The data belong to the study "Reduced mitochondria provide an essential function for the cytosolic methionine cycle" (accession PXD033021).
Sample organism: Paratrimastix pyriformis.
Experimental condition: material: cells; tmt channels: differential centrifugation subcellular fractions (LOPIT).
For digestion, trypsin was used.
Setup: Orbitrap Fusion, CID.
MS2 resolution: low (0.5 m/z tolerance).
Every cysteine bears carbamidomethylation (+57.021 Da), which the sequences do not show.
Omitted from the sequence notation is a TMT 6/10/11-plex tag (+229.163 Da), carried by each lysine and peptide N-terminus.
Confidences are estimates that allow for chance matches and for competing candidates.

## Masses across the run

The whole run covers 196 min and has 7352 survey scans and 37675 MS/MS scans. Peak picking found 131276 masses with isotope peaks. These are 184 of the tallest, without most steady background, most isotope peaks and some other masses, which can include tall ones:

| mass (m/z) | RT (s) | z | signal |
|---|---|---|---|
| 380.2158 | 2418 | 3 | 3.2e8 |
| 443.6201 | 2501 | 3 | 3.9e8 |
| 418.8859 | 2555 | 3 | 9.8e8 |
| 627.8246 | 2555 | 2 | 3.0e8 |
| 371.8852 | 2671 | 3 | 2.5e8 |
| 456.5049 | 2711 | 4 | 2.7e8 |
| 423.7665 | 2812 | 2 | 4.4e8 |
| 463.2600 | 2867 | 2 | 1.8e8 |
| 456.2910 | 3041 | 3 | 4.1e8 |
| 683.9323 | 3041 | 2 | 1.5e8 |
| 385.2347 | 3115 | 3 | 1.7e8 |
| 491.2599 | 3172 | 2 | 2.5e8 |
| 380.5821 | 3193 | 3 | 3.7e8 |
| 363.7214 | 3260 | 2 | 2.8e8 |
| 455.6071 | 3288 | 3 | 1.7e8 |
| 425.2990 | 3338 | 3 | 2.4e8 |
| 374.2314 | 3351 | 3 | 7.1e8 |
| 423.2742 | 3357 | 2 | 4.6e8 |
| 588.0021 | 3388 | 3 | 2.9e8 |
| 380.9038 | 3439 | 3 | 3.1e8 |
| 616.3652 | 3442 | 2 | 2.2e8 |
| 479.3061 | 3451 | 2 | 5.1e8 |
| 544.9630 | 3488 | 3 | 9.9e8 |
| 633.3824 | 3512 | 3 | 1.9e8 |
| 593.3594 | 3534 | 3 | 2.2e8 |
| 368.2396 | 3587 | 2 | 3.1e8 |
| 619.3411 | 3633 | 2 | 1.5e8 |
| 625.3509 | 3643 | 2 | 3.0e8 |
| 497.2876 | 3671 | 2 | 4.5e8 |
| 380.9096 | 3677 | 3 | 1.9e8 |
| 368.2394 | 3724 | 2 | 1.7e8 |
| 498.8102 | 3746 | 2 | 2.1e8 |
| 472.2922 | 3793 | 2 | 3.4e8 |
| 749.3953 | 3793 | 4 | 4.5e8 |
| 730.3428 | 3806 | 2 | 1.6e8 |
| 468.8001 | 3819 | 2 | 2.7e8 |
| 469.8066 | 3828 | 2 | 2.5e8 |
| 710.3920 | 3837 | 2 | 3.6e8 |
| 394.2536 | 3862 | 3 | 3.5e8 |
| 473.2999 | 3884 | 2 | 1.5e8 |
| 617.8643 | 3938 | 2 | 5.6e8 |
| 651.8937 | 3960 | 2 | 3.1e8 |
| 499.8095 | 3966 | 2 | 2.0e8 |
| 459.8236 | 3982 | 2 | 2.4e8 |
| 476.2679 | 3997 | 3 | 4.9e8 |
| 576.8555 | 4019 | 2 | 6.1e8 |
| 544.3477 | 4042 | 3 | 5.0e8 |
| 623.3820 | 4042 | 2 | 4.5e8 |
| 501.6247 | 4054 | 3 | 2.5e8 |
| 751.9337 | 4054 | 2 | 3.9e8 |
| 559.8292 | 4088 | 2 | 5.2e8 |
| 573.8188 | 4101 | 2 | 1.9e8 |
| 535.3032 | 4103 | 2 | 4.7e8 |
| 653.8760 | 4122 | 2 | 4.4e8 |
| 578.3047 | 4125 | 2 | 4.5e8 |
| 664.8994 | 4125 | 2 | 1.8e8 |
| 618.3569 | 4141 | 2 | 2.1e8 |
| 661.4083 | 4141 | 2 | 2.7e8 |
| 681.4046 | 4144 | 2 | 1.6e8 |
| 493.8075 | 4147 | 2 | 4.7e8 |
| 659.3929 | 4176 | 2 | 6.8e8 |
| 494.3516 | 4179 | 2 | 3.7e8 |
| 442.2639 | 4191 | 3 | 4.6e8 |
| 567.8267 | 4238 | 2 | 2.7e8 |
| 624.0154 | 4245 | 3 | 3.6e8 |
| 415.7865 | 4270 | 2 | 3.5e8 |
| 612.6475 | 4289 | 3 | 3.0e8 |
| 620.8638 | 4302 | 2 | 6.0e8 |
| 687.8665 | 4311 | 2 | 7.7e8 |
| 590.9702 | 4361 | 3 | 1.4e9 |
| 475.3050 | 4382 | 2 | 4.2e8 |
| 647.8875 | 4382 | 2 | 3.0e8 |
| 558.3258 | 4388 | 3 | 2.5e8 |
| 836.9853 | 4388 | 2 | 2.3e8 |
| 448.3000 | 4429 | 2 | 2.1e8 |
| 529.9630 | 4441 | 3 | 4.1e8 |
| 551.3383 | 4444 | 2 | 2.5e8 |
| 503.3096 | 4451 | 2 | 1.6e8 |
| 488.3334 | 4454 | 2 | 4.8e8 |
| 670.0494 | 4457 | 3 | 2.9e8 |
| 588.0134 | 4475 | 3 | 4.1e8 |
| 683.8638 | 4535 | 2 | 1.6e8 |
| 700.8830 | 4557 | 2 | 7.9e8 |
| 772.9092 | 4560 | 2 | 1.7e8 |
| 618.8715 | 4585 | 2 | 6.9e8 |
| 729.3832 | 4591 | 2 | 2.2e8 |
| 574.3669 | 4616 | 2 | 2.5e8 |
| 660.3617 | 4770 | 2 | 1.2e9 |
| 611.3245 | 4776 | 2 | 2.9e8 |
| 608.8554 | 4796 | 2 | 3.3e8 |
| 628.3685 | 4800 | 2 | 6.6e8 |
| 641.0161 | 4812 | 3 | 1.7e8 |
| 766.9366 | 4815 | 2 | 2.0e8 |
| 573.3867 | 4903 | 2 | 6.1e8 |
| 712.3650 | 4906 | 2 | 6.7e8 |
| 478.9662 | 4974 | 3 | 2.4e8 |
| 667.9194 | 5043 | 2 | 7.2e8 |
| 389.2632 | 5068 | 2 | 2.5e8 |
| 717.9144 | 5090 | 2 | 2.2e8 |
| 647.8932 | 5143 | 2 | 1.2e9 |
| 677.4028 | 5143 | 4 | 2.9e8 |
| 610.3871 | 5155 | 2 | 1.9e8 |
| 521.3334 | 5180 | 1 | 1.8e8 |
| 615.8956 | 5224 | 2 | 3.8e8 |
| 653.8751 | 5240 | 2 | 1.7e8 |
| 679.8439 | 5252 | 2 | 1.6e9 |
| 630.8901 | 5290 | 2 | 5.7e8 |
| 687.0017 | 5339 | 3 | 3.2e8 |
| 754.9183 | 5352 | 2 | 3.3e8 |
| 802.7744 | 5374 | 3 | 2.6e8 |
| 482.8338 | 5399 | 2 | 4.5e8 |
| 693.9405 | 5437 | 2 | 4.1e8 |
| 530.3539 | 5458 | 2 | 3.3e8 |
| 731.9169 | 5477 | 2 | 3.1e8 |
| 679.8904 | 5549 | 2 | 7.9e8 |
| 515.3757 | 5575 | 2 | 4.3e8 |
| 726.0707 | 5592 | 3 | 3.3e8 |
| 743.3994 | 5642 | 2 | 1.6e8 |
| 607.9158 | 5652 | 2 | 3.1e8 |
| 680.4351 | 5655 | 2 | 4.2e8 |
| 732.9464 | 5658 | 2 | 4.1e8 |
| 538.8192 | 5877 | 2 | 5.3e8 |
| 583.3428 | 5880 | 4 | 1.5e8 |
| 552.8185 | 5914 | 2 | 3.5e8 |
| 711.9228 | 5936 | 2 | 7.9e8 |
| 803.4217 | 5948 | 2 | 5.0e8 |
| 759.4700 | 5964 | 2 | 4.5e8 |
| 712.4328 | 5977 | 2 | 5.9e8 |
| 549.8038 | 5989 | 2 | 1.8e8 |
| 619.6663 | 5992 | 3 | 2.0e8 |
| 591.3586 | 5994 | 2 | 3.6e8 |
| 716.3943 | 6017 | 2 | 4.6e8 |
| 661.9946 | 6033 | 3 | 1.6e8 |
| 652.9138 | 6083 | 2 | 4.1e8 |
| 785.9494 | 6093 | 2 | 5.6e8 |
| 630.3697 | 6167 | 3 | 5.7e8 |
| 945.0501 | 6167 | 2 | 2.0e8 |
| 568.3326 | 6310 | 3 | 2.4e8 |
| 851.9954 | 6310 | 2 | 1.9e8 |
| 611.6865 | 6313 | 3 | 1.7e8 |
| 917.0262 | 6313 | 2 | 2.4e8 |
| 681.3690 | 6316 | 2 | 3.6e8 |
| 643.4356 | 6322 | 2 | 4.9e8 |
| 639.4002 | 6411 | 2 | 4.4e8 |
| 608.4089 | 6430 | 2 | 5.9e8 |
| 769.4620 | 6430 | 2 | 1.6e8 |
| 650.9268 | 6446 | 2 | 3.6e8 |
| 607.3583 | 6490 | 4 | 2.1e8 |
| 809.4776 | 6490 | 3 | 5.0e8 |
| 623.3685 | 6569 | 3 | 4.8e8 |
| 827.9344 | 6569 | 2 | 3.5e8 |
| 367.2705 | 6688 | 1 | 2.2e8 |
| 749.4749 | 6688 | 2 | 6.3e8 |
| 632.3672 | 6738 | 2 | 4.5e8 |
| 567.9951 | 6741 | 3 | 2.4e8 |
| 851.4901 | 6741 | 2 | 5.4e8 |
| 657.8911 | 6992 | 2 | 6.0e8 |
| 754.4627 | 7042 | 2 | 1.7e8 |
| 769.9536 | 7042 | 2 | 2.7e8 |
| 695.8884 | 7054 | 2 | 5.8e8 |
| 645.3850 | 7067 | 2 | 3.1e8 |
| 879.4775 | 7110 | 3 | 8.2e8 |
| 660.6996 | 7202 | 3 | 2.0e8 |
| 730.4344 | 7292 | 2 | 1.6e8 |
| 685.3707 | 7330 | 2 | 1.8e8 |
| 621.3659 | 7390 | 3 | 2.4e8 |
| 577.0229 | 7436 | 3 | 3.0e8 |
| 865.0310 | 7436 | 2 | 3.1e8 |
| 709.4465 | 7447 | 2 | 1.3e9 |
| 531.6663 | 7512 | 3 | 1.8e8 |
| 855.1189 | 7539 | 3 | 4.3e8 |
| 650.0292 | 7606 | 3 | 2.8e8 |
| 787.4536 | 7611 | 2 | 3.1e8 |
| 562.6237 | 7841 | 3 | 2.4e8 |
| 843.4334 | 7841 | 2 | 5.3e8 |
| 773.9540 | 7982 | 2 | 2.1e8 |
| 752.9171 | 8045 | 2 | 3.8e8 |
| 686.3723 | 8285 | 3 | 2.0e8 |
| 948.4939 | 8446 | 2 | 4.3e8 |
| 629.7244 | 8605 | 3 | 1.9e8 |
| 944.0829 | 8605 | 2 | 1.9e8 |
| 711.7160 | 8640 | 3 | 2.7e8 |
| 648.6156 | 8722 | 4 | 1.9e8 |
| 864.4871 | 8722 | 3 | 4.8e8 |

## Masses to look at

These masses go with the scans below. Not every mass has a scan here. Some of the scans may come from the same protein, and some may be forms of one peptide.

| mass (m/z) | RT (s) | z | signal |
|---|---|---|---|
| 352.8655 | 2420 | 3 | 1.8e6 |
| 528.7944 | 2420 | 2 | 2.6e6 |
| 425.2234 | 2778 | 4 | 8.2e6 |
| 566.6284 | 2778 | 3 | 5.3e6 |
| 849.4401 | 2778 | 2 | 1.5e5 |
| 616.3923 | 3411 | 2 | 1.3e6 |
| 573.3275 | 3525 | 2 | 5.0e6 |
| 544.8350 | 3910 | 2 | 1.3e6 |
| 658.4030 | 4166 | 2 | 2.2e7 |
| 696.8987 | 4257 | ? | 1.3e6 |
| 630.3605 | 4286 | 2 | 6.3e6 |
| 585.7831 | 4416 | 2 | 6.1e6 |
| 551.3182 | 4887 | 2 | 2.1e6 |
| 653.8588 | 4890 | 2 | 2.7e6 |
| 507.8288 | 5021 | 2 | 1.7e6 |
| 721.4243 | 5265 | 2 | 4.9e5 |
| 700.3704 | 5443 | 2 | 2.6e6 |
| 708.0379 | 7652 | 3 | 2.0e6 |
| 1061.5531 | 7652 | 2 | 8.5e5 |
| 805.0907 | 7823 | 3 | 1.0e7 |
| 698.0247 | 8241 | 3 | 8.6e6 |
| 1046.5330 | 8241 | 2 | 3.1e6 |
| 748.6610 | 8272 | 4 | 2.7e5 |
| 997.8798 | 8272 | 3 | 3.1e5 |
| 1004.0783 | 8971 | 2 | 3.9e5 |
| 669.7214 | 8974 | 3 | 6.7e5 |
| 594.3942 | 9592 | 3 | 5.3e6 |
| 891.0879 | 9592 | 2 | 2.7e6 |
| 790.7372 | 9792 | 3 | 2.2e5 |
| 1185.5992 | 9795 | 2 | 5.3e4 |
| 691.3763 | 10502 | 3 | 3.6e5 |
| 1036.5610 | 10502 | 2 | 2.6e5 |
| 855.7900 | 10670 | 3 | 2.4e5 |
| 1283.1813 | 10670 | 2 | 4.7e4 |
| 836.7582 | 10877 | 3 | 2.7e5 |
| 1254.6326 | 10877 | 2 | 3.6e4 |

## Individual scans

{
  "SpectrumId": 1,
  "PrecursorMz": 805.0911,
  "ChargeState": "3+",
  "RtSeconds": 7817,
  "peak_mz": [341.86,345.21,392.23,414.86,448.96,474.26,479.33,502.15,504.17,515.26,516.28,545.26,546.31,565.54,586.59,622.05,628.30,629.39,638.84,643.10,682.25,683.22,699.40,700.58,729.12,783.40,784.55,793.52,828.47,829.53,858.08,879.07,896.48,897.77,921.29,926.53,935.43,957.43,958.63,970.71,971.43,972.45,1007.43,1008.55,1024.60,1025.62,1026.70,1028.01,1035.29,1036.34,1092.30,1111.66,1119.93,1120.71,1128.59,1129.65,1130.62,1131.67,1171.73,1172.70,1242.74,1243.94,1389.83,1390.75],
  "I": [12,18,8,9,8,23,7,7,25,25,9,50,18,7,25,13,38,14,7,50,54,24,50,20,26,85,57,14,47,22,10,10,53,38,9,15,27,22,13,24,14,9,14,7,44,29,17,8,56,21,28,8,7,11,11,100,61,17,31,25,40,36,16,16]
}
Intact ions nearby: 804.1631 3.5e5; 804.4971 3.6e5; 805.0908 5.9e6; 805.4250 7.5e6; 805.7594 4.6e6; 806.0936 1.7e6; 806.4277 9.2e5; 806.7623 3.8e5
Sequence: EGVLAEEGDLFQLTHAELGR
Probability correct: 99%
From: Phosphoenolpyruvate synthase (PAPYR_4455, A0ABQ8UQ76)
Matched peaks:
345.21  y3
474.26  y4
545.26  y5
682.25  y6
341.86  y6++
783.40  y7
392.23  y7++
896.48  y8
448.96  y8++
1024.60  y9
1171.73  y10
586.59  y10++
643.10  y11++
729.12  y13++
793.52  y14++
858.08  y15++
1028.01  y19++
515.26  b3
628.30  b4
699.40  b5
828.47  b6
957.43  b7
479.33  b7++
1129.65  b9
1242.74  b10
622.05  b10++
1389.83  b11
935.43  b15++
970.71  b16++
1035.29  b17++
1119.93  b19++
516.28  b3 13C
546.31  y5 13C
629.39  b4 13C
683.22  y6 13C
829.53  b6 13C
1025.62  y9 13C
1130.62  b9 13C
1172.70  y10 13C
1390.75  b11 13C

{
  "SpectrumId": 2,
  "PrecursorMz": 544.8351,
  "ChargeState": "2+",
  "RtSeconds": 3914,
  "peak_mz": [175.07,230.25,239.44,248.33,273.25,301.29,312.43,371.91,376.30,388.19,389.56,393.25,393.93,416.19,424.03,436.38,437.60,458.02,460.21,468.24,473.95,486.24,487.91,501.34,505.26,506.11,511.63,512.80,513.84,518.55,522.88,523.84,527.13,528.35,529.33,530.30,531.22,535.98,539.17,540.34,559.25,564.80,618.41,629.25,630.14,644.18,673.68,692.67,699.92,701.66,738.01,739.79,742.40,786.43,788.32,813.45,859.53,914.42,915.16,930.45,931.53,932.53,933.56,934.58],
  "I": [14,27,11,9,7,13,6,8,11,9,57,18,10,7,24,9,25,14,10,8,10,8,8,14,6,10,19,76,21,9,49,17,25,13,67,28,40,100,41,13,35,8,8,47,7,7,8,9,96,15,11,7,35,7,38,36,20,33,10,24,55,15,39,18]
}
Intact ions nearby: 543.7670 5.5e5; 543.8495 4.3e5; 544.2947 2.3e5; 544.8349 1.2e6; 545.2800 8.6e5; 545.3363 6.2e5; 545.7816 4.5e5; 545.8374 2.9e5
Sequence: ASLQIATR
Probability correct: 75%
Not ruled out: ASQIALTR, probability 5%
Matched peaks, assuming the first:
175.07  y1
460.21  y4
788.32  y7
388.19  b2
501.34  b3
629.25  b4
742.40  b5
813.45  b6
914.42  b7
273.25  a1
535.98  precursor-H2O++
630.14  b4 13C

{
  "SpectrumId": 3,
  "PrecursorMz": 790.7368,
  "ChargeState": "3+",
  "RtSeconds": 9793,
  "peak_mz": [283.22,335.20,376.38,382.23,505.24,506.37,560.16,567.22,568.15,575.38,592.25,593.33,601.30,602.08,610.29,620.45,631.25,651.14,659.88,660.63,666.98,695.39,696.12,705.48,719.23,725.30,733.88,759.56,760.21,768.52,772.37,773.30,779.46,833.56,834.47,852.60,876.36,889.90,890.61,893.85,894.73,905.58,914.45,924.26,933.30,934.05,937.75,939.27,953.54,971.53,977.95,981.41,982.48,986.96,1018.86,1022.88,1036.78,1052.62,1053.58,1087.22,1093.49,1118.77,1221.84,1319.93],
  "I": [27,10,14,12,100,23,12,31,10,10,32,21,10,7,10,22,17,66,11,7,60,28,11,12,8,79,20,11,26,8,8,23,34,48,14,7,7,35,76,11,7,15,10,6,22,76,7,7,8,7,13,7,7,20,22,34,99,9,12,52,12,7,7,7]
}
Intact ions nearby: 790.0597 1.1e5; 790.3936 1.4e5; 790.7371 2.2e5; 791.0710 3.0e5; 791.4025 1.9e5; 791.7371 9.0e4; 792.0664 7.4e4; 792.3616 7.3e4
Sequence: AEDLNAQFTVAEFISGLCR
Probability correct: 90%
From: Proteasome activator subunit 4 (PAPYR_5487, A0ABQ8UJY1)
Matched peaks:
335.20  y2
505.24  y4
592.25  y5
705.48  y6
852.60  y7
981.41  y8
1052.62  y9
772.37  b5
971.53  b7
1118.77  b8
610.29  b9++
659.88  b10++
695.39  b11++
760.21  b12++
833.56  b13++
889.90  b14++
933.30  b15++
1018.86  b17++
601.30  b9-H2O++
651.14  b10-H2O++
506.37  y4 13C

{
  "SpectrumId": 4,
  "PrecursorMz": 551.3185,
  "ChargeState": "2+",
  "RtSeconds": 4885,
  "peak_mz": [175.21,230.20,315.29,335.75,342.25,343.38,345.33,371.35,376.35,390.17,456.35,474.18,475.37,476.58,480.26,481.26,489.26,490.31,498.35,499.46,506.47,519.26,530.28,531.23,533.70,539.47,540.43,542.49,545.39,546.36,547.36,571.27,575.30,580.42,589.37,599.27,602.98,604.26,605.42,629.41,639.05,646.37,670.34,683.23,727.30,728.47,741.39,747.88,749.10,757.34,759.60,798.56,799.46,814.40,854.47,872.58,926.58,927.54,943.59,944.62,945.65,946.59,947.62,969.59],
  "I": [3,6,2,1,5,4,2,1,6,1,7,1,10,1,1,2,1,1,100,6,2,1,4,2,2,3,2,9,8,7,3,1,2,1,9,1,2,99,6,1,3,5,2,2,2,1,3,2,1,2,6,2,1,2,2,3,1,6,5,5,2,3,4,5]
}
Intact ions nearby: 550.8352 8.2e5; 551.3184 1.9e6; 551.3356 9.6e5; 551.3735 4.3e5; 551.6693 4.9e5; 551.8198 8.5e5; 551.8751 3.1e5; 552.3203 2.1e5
Sequence: CVDPLLR
Probability correct: 45%
From: a variant or close relative of Phosphoenolpyruvate synthase (PAPYR_4455, A0ABQ8UQ76), if the peptide is right
Matched peaks:
175.21  y1
498.35  y4
604.26  b3
814.40  b5
927.54  b6
542.49  precursor-H2O++
499.46  y4 13C
605.42  b3 13C

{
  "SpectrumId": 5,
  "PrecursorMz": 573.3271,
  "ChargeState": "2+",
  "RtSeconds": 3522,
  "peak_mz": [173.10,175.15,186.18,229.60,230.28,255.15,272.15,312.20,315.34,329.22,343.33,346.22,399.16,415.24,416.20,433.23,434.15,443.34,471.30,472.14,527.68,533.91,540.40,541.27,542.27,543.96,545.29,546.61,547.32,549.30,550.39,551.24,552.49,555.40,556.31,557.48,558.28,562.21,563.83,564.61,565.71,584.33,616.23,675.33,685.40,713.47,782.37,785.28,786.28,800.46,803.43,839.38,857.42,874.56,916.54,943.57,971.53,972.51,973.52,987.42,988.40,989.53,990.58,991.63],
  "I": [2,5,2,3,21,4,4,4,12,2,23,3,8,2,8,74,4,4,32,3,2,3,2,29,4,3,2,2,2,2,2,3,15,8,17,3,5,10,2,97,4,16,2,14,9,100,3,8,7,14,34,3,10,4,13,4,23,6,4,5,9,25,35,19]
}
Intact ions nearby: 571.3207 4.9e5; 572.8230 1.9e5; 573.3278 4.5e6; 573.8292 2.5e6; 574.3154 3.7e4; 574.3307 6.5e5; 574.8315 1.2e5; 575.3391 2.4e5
Sequence: LQIESGNR
Probability correct: 99%
From: Splicing factor 3A subunit 1 (PAPYR_782, A0ABQ8UUG1)
Matched peaks:
175.15  y1
346.22  y3
433.23  y4
562.21  y5
675.33  y6
803.43  y7
343.33  b1
471.30  b2
584.33  b3
713.47  b4
800.46  b5
857.42  b6
971.53  b7
272.15  y2-NH3
415.24  y4-H2O
416.20  y4-NH3
545.29  y5-NH3
785.28  y7-H2O
782.37  b5-H2O
839.38  b6-H2O
315.34  a1
443.34  a2
556.31  a3
685.40  a4
943.57  a7
564.61  precursor-H2O++
434.15  y4 13C
472.14  b2 13C
972.51  b7 13C

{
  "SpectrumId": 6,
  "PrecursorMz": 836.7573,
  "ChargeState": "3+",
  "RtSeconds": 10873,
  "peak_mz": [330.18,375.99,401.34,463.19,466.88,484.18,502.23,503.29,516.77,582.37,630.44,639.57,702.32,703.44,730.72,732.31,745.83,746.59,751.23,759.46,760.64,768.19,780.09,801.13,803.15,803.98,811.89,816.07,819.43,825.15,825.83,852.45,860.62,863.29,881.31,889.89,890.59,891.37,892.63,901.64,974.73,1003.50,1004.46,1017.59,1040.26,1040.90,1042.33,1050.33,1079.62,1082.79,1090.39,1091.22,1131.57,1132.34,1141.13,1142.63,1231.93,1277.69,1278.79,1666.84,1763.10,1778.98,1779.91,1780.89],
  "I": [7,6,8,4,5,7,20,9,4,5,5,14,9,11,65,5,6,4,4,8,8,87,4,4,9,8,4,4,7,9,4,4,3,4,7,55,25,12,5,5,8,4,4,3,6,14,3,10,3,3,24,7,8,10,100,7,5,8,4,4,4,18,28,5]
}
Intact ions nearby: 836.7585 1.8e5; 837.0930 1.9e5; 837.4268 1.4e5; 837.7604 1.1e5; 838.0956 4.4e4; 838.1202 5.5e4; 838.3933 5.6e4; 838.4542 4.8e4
Sequence: EETLTSCNIQEMLPGFVTPL
Probability correct: 90%
From: Phosphoenolpyruvate synthase (PAPYR_4455, A0ABQ8UQ76)
Matched peaks:
330.18  y3
730.72  y7
974.73  y9
702.32  b4
890.59  b6
1050.33  b7
1277.69  b9
639.57  b9++
703.44  b10++
768.19  b11++
1778.98  b13
889.89  b13++
1040.90  b16++
1090.39  b17++
1278.79  b9 13C

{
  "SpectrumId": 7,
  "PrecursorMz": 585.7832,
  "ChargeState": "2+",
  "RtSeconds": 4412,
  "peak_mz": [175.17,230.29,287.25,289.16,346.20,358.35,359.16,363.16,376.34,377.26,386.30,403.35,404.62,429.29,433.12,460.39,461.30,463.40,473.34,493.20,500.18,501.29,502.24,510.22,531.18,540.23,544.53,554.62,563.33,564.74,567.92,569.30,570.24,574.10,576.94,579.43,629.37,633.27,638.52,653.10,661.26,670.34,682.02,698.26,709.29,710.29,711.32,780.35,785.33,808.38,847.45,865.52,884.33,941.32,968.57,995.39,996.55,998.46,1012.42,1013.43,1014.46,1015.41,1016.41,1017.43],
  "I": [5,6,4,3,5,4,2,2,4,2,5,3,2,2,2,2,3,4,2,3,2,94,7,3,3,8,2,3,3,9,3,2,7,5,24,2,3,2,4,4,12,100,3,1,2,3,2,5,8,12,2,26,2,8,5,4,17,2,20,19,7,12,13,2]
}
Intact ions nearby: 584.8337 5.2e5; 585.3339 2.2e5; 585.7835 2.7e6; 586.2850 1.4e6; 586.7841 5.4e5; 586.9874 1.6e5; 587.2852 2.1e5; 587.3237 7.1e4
Sequence: GVDCFGMR
Probability correct: 99%
From: Phosphoenolpyruvate synthase (PAPYR_4455, A0ABQ8UQ76)
Matched peaks:
175.17  y1
510.22  y4
670.34  y5
785.33  y6
884.33  y7
287.25  b1
386.30  b2
501.29  b3
661.26  b4
808.38  b5
865.52  b6
996.55  b7
289.16  y2-NH3
346.20  y3-NH3
493.20  y4-NH3
847.45  b6-H2O
358.35  a2
473.34  a3
576.94  precursor-H2O++
502.24  b3 13C

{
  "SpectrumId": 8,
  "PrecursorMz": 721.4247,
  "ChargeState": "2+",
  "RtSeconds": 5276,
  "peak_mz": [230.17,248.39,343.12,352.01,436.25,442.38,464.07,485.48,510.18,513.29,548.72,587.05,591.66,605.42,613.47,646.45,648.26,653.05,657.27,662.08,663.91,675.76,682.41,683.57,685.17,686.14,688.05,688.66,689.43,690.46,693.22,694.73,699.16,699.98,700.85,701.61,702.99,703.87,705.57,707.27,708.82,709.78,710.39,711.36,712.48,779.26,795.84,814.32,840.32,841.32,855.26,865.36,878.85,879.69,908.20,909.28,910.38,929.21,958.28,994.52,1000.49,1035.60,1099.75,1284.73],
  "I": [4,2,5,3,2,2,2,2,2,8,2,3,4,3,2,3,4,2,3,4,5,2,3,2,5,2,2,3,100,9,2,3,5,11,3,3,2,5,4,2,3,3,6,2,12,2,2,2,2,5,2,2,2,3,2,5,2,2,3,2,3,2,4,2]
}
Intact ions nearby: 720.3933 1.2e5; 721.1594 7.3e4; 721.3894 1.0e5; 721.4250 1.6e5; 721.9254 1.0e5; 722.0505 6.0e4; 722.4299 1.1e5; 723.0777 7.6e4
Sequence: LVATAGIAM[+15.9949]PPR
Probability correct: 95%
From: Phosphoenolpyruvate synthase (PAPYR_4455, A0ABQ8UQ76)
Matched peaks:
587.05  y5
699.98  y6
1000.49  y10
343.12  b1
513.29  b3
685.17  b5
657.27  a5
712.48  precursor-H2O++
686.14  b5 13C
700.85  y6 13C

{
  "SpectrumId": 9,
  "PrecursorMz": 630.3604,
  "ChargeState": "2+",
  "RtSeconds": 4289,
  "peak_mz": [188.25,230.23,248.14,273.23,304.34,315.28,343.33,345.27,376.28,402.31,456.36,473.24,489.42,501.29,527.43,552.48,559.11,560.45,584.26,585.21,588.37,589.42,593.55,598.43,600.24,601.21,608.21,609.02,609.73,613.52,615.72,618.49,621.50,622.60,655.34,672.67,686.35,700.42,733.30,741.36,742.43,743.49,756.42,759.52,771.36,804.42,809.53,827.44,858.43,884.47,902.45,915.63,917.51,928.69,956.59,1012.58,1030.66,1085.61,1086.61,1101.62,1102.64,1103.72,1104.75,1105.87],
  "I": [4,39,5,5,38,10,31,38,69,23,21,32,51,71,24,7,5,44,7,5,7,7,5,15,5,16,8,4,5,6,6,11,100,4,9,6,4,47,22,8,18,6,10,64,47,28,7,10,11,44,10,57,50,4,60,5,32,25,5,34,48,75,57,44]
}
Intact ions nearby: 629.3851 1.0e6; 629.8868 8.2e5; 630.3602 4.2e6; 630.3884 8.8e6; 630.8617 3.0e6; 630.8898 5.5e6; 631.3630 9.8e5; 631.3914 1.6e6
Sequence: LLAGATAEER
Probability correct: 99%
From: a variant or close relative of Phosphoenolpyruvate synthase (PAPYR_4455, A0ABQ8UQ76)
Matched peaks:
304.34  y2
733.30  y7
804.42  y8
917.51  y9
343.33  b1
456.36  b2
527.43  b3
655.34  b5
756.42  b6
827.44  b7
956.59  b8
1085.61  b9
588.37  y5-NH3
809.53  b7-H2O
315.28  a1
928.69  a8
621.50  precursor-H2O++
1086.61  b9 13C

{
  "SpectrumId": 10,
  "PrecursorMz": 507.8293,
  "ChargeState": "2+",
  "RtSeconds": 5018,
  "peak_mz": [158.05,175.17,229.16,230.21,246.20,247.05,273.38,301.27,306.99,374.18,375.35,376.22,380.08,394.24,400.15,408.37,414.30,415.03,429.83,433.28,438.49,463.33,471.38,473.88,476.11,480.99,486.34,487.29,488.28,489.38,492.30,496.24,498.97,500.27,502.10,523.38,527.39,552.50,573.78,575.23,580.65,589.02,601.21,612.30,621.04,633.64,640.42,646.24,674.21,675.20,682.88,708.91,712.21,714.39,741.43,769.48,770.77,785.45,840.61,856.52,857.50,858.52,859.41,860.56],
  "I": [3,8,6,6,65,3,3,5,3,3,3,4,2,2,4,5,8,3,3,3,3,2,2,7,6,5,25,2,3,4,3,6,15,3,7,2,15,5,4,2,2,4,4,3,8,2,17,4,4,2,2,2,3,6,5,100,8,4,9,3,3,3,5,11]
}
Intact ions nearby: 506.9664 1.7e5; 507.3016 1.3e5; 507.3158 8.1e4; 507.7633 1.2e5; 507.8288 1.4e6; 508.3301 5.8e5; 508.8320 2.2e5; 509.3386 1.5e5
Sequence: ALLLEAR
Probability correct: 50%
Not ruled out: ALILEAR, probability 50%
From: E3 ubiquitin-protein ligase HACE1 (PAPYR_249, A0ABQ8UX17)
Matched peaks, assuming the first:
175.17  y1
246.20  y2
488.28  y4
714.39  y6
414.30  b2
527.39  b3
640.42  b4
769.48  b5
840.61  b6
229.16  y2-NH3
498.97  precursor-H2O++

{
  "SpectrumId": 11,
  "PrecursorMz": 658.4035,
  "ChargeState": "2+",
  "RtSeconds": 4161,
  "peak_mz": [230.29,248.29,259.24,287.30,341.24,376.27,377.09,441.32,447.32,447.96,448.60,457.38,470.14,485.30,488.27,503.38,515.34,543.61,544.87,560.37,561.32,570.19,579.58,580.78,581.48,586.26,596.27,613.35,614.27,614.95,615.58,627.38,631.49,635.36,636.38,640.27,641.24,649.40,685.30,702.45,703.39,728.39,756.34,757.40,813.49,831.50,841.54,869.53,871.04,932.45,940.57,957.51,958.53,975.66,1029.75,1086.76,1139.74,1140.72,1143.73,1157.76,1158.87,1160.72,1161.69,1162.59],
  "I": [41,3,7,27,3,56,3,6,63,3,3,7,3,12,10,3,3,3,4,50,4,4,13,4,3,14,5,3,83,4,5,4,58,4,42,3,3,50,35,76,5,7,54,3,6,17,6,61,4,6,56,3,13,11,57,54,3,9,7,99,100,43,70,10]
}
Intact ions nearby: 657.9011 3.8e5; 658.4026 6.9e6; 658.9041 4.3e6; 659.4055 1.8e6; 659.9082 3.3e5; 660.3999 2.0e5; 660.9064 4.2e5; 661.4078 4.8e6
Sequence: GPTEAALAK
Probability correct: 99%
From: Phosphoenolpyruvate synthase (PAPYR_4455, A0ABQ8UQ76)
Matched peaks:
376.27  y1
447.32  y2
560.37  y3
631.49  y4
702.45  y5
831.50  y6
1029.75  y8
515.34  y8++
287.30  b1
485.30  b3
614.27  b4
685.30  b5
756.34  b6
869.53  b7
940.57  b8
813.49  y6-H2O
596.27  b4-H2O
259.24  a1
457.38  a3
586.26  a4
728.39  a6
841.54  a7
649.40  precursor-H2O++
377.09  y1 13C
561.32  y3 13C
703.39  y5 13C
757.40  b6 13C

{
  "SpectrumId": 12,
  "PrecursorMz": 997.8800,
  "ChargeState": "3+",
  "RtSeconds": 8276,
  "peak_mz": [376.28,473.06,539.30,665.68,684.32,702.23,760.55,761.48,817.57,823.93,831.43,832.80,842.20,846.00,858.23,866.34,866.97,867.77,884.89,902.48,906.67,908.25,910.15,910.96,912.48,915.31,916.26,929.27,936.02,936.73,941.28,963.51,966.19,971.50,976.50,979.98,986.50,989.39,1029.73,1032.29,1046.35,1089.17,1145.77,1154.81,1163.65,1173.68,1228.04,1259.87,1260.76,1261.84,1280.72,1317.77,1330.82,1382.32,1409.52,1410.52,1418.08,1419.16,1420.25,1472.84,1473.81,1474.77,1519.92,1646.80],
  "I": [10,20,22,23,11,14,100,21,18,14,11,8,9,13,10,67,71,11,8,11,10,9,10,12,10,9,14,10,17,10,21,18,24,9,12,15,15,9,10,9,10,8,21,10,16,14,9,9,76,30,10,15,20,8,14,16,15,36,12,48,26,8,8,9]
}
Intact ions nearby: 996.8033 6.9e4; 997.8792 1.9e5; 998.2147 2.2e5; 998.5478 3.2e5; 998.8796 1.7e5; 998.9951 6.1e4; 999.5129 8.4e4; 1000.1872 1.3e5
Sequence: ENPNFAFLKPDSPFNLYYK
Probability correct: 99%
From: Splicing factor 3A subunit 1 (PAPYR_782, A0ABQ8UUG1)
Matched peaks:
376.28  y1
539.30  y2
702.23  y3
1173.68  y7
1260.76  y8
1472.84  y10
1154.81  y15++
684.32  b4
831.43  b5
902.48  b6
1519.92  b9
760.55  b9++
866.97  b11++
910.15  b12++
1032.29  b14++
1089.17  b15++
912.48  y5-NH3
906.67  y11-H2O++
1145.77  b16++ or y15-H2O++
1261.84  y8 13C
1473.81  y10 13C

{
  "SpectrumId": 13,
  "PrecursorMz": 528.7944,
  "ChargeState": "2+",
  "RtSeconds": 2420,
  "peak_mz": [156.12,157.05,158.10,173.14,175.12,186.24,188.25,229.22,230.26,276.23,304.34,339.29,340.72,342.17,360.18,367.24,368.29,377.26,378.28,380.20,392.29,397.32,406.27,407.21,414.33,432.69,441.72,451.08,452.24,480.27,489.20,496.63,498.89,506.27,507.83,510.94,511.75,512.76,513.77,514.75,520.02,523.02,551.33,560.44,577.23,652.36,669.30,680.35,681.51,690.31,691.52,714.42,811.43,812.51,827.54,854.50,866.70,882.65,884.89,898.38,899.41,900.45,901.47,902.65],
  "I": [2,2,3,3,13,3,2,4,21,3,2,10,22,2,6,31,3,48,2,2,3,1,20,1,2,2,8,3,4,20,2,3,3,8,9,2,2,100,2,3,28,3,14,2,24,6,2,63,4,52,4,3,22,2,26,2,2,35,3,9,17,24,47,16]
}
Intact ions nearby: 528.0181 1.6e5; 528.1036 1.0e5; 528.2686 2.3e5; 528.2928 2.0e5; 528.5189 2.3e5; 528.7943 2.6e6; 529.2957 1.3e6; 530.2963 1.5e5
Sequence: HLAAMER
Probability correct: 95%
From: E3 ubiquitin-protein ligase HACE1 (PAPYR_249, A0ABQ8UX17)
Matched peaks:
175.12  y1
506.27  y4
577.23  y5
690.31  y6
367.24  b1
480.27  b2
551.33  b3
377.26  b5++
882.65  b6
441.72  b6++
158.10  y1-NH3
339.29  a1
452.24  a2
854.50  a6
520.02  precursor-H2O++
368.29  b1 13C

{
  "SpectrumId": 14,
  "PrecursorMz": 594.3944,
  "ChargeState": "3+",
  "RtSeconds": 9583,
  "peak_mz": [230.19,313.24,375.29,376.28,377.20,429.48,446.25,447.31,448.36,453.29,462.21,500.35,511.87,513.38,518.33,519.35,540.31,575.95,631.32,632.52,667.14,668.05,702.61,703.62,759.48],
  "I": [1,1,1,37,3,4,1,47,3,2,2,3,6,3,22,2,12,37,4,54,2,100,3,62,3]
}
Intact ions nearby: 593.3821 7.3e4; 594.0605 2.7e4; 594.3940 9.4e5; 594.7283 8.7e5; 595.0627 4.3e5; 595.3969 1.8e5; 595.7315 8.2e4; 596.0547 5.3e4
Sequence: LAVPLSLVGALAAK
Probability correct: 99%
From: Phosphoenolpyruvate synthase (PAPYR_4455, A0ABQ8UQ76)
Matched peaks:
376.28  y1
447.31  y2
518.33  y3
631.32  y4
702.61  y5
759.48  y6
513.38  b3
511.87  b8++
540.31  b9++
575.95  b10++
632.52  b11++
668.05  b12++
703.62  b13++
500.35  y3-H2O
377.20  y1 13C
448.36  y2 13C
519.35  y3 13C

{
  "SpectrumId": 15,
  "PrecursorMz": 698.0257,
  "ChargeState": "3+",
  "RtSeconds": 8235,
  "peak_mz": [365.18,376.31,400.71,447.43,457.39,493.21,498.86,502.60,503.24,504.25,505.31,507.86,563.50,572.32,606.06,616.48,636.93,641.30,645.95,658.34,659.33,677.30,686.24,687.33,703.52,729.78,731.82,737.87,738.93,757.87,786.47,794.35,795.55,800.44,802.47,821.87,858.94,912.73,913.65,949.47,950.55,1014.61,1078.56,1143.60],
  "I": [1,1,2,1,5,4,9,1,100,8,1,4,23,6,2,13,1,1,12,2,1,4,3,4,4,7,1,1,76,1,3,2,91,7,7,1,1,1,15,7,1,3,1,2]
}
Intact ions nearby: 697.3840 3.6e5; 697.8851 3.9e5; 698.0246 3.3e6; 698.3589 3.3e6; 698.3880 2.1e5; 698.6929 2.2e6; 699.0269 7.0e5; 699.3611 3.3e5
Sequence: AEVEAALTEFDALPACR
Probability correct: 99%
From: Phosphoenolpyruvate synthase (PAPYR_4455, A0ABQ8UQ76)
Matched peaks:
503.24  y4
616.48  y5
687.33  y6
802.47  y7
949.47  y8
1078.56  y9
800.44  b6
913.65  b7
1014.61  b8
507.86  b8++
1143.60  b9
572.32  b9++
645.95  b10++
703.52  b11++
738.93  b12++
795.55  b13++
498.86  b8-H2O++
563.50  b9-H2O++
786.47  b13-H2O++
504.25  y4 13C
950.55  y8 13C

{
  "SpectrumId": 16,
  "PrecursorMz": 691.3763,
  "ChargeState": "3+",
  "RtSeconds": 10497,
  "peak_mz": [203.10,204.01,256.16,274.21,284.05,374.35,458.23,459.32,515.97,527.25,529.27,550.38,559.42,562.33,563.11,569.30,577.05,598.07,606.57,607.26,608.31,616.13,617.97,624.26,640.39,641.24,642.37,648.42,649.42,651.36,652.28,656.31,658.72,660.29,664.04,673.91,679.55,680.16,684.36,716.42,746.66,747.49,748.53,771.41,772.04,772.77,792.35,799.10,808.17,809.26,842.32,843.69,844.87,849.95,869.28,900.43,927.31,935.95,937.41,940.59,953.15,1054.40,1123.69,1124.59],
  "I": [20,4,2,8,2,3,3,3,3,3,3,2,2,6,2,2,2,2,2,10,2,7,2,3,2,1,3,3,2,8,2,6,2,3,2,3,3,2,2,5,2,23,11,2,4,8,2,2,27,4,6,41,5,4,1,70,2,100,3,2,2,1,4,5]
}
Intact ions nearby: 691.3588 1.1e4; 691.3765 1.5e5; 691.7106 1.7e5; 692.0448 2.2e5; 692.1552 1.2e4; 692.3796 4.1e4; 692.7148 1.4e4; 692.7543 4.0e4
Sequence: FAEAVPEGSLAELAALAPS
Probability correct: 90%
From: Phosphoenolpyruvate synthase (PAPYR_4455, A0ABQ8UQ76)
Matched peaks:
203.10  y2
274.21  y3
458.23  y5
529.27  y6
648.42  b4
747.49  b5
616.13  b10++
651.36  b11++
772.77  b13++
808.17  b14++
843.69  b15++
900.43  b16++
935.95  b17++
256.16  y3-H2O
799.10  b14-H2O++
748.53  b5 13C

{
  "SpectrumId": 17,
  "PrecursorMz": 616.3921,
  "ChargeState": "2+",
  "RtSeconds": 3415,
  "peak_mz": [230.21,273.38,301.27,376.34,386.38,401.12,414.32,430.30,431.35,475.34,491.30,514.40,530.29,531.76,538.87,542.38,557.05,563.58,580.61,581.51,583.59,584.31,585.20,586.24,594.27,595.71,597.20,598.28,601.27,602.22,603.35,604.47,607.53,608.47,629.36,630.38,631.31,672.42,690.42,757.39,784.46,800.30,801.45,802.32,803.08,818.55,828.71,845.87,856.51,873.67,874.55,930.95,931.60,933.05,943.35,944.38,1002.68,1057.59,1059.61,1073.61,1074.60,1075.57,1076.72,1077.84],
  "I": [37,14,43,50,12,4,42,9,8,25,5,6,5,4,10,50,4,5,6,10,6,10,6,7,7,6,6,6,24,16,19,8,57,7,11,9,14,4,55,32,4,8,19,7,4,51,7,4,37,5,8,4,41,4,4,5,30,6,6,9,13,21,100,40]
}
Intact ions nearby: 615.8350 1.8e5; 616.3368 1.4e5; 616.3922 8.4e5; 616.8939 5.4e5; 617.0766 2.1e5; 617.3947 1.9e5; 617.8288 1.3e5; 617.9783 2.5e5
Sequence: AIQSQVK
Probability correct: 99%
From: Proteasome activator subunit 4 (PAPYR_5487, A0ABQ8UJY1)
Matched peaks:
376.34  y1
475.34  y2
603.35  y3
690.42  y4
818.55  y5
931.60  y6
301.27  b1
414.32  b2
542.38  b3
629.36  b4
757.39  b5
856.51  b6
672.42  y4-H2O
801.45  y5-NH3
386.38  a2
514.40  a3
607.53  precursor-H2O++
604.47  y3 13C
802.32  y5-NH3 13C

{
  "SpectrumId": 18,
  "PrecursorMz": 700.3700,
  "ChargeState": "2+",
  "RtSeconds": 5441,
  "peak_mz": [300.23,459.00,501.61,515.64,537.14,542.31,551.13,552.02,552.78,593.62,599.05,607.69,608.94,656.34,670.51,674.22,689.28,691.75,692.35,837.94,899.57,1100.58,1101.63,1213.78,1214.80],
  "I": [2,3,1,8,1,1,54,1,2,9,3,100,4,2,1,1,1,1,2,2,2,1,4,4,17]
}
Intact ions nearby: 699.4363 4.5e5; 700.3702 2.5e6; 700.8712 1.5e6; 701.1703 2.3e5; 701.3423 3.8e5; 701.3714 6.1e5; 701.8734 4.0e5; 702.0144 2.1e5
Sequence: FCHQNLALPA
Probability correct: 99%
From: Phosphoenolpyruvate synthase (PAPYR_4455, A0ABQ8UQ76)
Matched peaks:
300.23  y3
459.00  b5++
515.64  b6++
1100.58  b7
551.13  b7++
1213.78  b8
607.69  b8++

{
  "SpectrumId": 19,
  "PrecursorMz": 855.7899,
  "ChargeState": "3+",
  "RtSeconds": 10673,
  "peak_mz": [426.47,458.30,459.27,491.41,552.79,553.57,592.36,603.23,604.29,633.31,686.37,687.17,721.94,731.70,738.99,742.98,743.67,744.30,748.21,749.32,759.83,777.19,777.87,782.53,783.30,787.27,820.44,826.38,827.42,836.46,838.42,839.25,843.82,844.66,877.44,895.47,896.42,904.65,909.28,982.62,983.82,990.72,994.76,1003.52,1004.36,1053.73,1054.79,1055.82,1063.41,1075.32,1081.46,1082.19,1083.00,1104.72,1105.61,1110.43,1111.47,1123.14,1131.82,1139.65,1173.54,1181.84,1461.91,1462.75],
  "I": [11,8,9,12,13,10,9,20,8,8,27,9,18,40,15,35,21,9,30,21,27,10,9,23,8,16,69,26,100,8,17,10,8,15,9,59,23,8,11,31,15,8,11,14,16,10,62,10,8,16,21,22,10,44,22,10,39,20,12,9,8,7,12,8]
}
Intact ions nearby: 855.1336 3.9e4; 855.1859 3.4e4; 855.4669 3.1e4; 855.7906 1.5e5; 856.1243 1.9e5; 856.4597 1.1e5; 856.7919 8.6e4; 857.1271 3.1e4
Sequence: EMLPGFVTPLGLSVFDDTIER
Probability correct: 90%
From: Phosphoenolpyruvate synthase (PAPYR_4455, A0ABQ8UQ76)
Matched peaks:
633.31  y5
748.21  y6
895.47  y7
1081.46  y9
731.70  y13++
603.23  b3
1003.52  b7
686.37  b11++
742.98  b12++
836.46  b14++
1075.32  b18++
1131.82  b19++
877.44  y7-H2O
1063.41  y9-H2O
604.29  b3 13C
896.42  y7 13C

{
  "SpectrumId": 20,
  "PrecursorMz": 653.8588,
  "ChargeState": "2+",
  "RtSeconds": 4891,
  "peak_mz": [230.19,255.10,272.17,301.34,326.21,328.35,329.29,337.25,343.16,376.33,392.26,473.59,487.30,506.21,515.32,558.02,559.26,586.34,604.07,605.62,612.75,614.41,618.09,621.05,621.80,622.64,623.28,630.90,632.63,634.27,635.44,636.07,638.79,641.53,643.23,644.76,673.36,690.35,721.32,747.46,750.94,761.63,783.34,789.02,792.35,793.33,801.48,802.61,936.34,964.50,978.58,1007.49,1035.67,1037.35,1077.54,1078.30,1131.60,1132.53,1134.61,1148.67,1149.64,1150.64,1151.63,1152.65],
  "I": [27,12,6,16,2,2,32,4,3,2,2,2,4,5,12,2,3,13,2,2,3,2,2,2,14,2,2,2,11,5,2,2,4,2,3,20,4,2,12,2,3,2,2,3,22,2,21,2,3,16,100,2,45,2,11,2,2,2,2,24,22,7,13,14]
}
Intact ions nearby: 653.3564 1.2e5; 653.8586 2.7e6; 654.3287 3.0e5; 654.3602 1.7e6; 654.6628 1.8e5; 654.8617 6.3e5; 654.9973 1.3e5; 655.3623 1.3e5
Sequence: VWASQYAPR
Probability correct: 99%
From: Phosphoenolpyruvate synthase (PAPYR_4455, A0ABQ8UQ76)
Matched peaks:
272.17  y2
343.16  y3
506.21  y4
634.27  y5
721.32  y6
792.35  y7
978.58  y8
329.29  b1
515.32  b2
586.34  b3
673.36  b4
801.48  b5
964.50  b6
1035.67  b7
255.10  y2-NH3
783.34  b5-H2O
301.34  a1
487.30  a2
644.76  precursor-H2O++
635.44  y5 13C
793.33  y7 13C
802.61  b5 13C

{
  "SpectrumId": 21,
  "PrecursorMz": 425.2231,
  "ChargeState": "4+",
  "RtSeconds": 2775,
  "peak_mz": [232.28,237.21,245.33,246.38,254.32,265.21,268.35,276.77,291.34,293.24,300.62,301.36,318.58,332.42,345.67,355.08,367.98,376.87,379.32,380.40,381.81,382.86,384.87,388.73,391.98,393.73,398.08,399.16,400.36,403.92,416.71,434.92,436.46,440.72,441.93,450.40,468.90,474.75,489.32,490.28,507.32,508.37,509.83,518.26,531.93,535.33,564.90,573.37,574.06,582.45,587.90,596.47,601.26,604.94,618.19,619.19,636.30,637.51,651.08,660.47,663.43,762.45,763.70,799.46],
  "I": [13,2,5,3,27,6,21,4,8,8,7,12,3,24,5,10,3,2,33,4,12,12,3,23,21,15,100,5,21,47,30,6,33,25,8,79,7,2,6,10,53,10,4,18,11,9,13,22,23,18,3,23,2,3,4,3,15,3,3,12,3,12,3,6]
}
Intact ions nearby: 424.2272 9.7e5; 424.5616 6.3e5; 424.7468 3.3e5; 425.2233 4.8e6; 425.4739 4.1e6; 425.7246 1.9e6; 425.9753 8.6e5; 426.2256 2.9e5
Sequence: APHQVHYEQFGR
Probability correct: 99%
From: Phosphoenolpyruvate synthase (PAPYR_4455, A0ABQ8UQ76)
Matched peaks:
232.28  y2
379.32  y3
507.32  y4
254.32  y4++
636.30  y5
799.46  y6
400.36  y6++
468.90  y7++
518.26  y8++
582.45  y9++
388.73  y9+++
651.08  y10++
301.36  b1
535.33  b3
268.35  b3++
663.43  b4
332.42  b4++
381.81  b5++
450.40  b6++
531.93  b7++
355.08  b7+++
596.47  b8++
660.47  b9++
489.32  y4-H2O
490.28  y4-NH3
398.08  b8+++ or b2
762.45  b5 or b11++
380.40  y3 13C
508.37  y4 13C

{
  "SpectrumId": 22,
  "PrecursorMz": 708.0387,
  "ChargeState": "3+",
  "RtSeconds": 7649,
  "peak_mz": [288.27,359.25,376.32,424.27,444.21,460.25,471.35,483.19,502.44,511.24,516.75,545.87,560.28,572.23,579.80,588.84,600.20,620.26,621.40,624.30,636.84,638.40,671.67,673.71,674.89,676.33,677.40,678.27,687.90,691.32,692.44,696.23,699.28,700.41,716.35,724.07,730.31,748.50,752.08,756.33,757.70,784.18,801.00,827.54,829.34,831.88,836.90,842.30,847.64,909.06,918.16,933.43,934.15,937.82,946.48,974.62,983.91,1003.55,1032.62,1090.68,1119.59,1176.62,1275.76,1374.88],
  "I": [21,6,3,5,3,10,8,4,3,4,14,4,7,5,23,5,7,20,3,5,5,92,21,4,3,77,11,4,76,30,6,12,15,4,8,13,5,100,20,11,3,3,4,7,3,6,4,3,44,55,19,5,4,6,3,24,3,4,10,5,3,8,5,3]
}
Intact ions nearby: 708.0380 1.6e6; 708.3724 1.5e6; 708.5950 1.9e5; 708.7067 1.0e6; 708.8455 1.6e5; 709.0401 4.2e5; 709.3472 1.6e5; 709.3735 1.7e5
Sequence: EFGIPCVSGVVGACTAIR
Probability correct: 99%
From: Phosphoenolpyruvate synthase (PAPYR_4455, A0ABQ8UQ76)
Matched peaks:
288.27  y2
460.25  y4
620.26  y5
691.32  y6
748.50  y7
847.64  y8
424.27  y8++
946.48  y9
1003.55  y10
502.44  y10++
1090.68  y11
545.87  y11++
724.07  y14++
676.33  b4
933.43  b6
1032.62  b7
516.75  b7++
1119.59  b8
1176.62  b9
588.84  b9++
1275.76  b10
638.40  b10++
1374.88  b11
687.90  b11++
752.08  b13++
918.16  b16++
974.62  b17++
730.31  y7-H2O
579.80  b9-H2O++
909.06  b16-H2O++
621.40  y5 13C
677.40  b4 13C
692.44  y6 13C

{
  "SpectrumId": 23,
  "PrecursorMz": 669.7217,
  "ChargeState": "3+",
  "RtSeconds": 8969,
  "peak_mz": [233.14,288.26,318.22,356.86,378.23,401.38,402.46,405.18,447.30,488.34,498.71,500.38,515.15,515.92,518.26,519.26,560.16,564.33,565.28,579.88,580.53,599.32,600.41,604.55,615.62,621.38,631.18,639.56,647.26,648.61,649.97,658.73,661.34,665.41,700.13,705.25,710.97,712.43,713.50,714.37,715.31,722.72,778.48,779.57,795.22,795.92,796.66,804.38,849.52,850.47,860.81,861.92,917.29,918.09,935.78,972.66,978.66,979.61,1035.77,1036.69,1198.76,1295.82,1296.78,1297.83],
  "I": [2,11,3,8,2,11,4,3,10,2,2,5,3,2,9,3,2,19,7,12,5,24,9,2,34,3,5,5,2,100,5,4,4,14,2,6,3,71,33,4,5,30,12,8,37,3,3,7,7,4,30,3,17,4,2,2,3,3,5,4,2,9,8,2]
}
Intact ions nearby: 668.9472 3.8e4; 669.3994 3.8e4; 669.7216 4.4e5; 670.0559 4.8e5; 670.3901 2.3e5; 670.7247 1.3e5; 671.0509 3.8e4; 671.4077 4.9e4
Sequence: AGAAVLPYGEAITYLIR
Probability correct: 99%
From: Proteasome activator subunit 4 (PAPYR_5487, A0ABQ8UJY1)
Matched peaks:
288.26  y2
401.38  y3
564.33  y4
665.41  y5
778.48  y6
849.52  y7
978.66  y8
518.26  y9++
1198.76  y10
1295.82  y11
648.61  y11++
500.38  b4
599.32  b5
712.43  b6
972.66  b8
579.88  b10++
615.62  b11++
722.72  b13++
860.81  b15++
917.29  b16++
795.22  b14-H2O++
402.46  y3 13C
565.28  y4 13C
600.41  b5 13C
713.50  b6 13C
779.57  y6 13C
850.47  y7 13C
979.61  y8 13C
1296.78  y11 13C

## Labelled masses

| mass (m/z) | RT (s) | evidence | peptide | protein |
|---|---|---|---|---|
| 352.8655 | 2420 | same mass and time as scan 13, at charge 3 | HLAAMER | E3 ubiquitin-protein ligase HACE1 (A0ABQ8UX17) |
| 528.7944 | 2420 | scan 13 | HLAAMER | E3 ubiquitin-protein ligase HACE1 (A0ABQ8UX17) |
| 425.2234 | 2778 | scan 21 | APHQVHYEQFGR | Phosphoenolpyruvate synthase (A0ABQ8UQ76) |
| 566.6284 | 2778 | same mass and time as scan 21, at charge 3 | APHQVHYEQFGR | Phosphoenolpyruvate synthase (A0ABQ8UQ76) |
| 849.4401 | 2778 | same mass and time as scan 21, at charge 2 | APHQVHYEQFGR | Phosphoenolpyruvate synthase (A0ABQ8UQ76) |
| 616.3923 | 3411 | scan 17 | AIQSQVK | Proteasome activator subunit 4 (A0ABQ8UJY1) |
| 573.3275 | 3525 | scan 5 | LQIESGNR | Splicing factor 3A subunit 1 (A0ABQ8UUG1) |
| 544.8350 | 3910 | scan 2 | ASLQIATR (uncertain) | - |
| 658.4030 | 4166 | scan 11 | GPTEAALAK | Phosphoenolpyruvate synthase (A0ABQ8UQ76) |
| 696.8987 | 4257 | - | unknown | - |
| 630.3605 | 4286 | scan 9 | LLAGATAEER | a variant or close relative of Phosphoenolpyruvate synthase (A0ABQ8UQ76) |
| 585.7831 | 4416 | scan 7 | GVDCFGMR | Phosphoenolpyruvate synthase (A0ABQ8UQ76) |
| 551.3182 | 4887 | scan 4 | CVDPLLR (only a guess) | a variant or close relative of Phosphoenolpyruvate synthase (A0ABQ8UQ76), if the peptide is right |
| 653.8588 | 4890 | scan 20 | VWASQYAPR | Phosphoenolpyruvate synthase (A0ABQ8UQ76) |
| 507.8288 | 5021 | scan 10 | ALLLEAR (I or L uncertain) | E3 ubiquitin-protein ligase HACE1 (A0ABQ8UX17) |
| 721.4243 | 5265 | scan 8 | LVATAGIAM[+15.9949]PPR | Phosphoenolpyruvate synthase (A0ABQ8UQ76) |
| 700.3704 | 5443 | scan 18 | FCHQNLALPA | Phosphoenolpyruvate synthase (A0ABQ8UQ76) |
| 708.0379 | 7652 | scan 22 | EFGIPCVSGVVGACTAIR | Phosphoenolpyruvate synthase (A0ABQ8UQ76) |
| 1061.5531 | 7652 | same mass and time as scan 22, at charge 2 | EFGIPCVSGVVGACTAIR | Phosphoenolpyruvate synthase (A0ABQ8UQ76) |
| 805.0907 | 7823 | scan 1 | EGVLAEEGDLFQLTHAELGR | Phosphoenolpyruvate synthase (A0ABQ8UQ76) |
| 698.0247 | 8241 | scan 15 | AEVEAALTEFDALPACR | Phosphoenolpyruvate synthase (A0ABQ8UQ76) |
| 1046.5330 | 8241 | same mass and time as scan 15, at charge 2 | AEVEAALTEFDALPACR | Phosphoenolpyruvate synthase (A0ABQ8UQ76) |
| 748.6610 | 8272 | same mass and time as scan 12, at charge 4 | ENPNFAFLKPDSPFNLYYK | Splicing factor 3A subunit 1 (A0ABQ8UUG1) |
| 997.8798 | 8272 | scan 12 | ENPNFAFLKPDSPFNLYYK | Splicing factor 3A subunit 1 (A0ABQ8UUG1) |
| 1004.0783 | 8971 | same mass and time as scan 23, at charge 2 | AGAAVLPYGEAITYLIR | Proteasome activator subunit 4 (A0ABQ8UJY1) |
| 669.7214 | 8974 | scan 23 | AGAAVLPYGEAITYLIR | Proteasome activator subunit 4 (A0ABQ8UJY1) |
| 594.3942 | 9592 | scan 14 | LAVPLSLVGALAAK | Phosphoenolpyruvate synthase (A0ABQ8UQ76) |
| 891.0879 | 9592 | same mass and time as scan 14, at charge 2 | LAVPLSLVGALAAK | Phosphoenolpyruvate synthase (A0ABQ8UQ76) |
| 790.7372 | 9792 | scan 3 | AEDLNAQFTVAEFISGLCR | Proteasome activator subunit 4 (A0ABQ8UJY1) |
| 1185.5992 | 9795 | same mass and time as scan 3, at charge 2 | AEDLNAQFTVAEFISGLCR | Proteasome activator subunit 4 (A0ABQ8UJY1) |
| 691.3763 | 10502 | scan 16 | FAEAVPEGSLAELAALAPS | Phosphoenolpyruvate synthase (A0ABQ8UQ76) |
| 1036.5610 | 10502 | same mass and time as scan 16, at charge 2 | FAEAVPEGSLAELAALAPS | Phosphoenolpyruvate synthase (A0ABQ8UQ76) |
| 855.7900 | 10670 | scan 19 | EMLPGFVTPLGLSVFDDTIER | Phosphoenolpyruvate synthase (A0ABQ8UQ76) |
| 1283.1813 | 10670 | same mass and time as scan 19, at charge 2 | EMLPGFVTPLGLSVFDDTIER | Phosphoenolpyruvate synthase (A0ABQ8UQ76) |
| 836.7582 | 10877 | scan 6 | EETLTSCNIQEMLPGFVTPL | Phosphoenolpyruvate synthase (A0ABQ8UQ76) |
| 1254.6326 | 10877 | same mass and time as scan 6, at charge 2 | EETLTSCNIQEMLPGFVTPL | Phosphoenolpyruvate synthase (A0ABQ8UQ76) |

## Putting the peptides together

- Scans 1, 6, 7, 8, 9, 11, 14, 15, 16, 18, 19, 20, 21 and 22: 14 peptides of Phosphoenolpyruvate synthase (PAPYR_4455, A0ABQ8UQ76) or of its close relatives. Scan 4 may belong here too.
- Scans 3, 17 and 23: 3 peptides of Proteasome activator subunit 4 (PAPYR_5487, A0ABQ8UJY1). These scans cover residues 14-30, 590-596 and 1237-1255 of its 1500 residues.
- Scans 5 and 12: 2 peptides of Splicing factor 3A subunit 1 (PAPYR_782, A0ABQ8UUG1). These scans cover residues 47-65 and 198-205 of its 537 residues.
- Scans 10 and 13: 2 peptides of E3 ubiquitin-protein ligase HACE1 (PAPYR_249, A0ABQ8UX17). These scans cover residues 236-242 and 2858-2864 of its 4554 residues.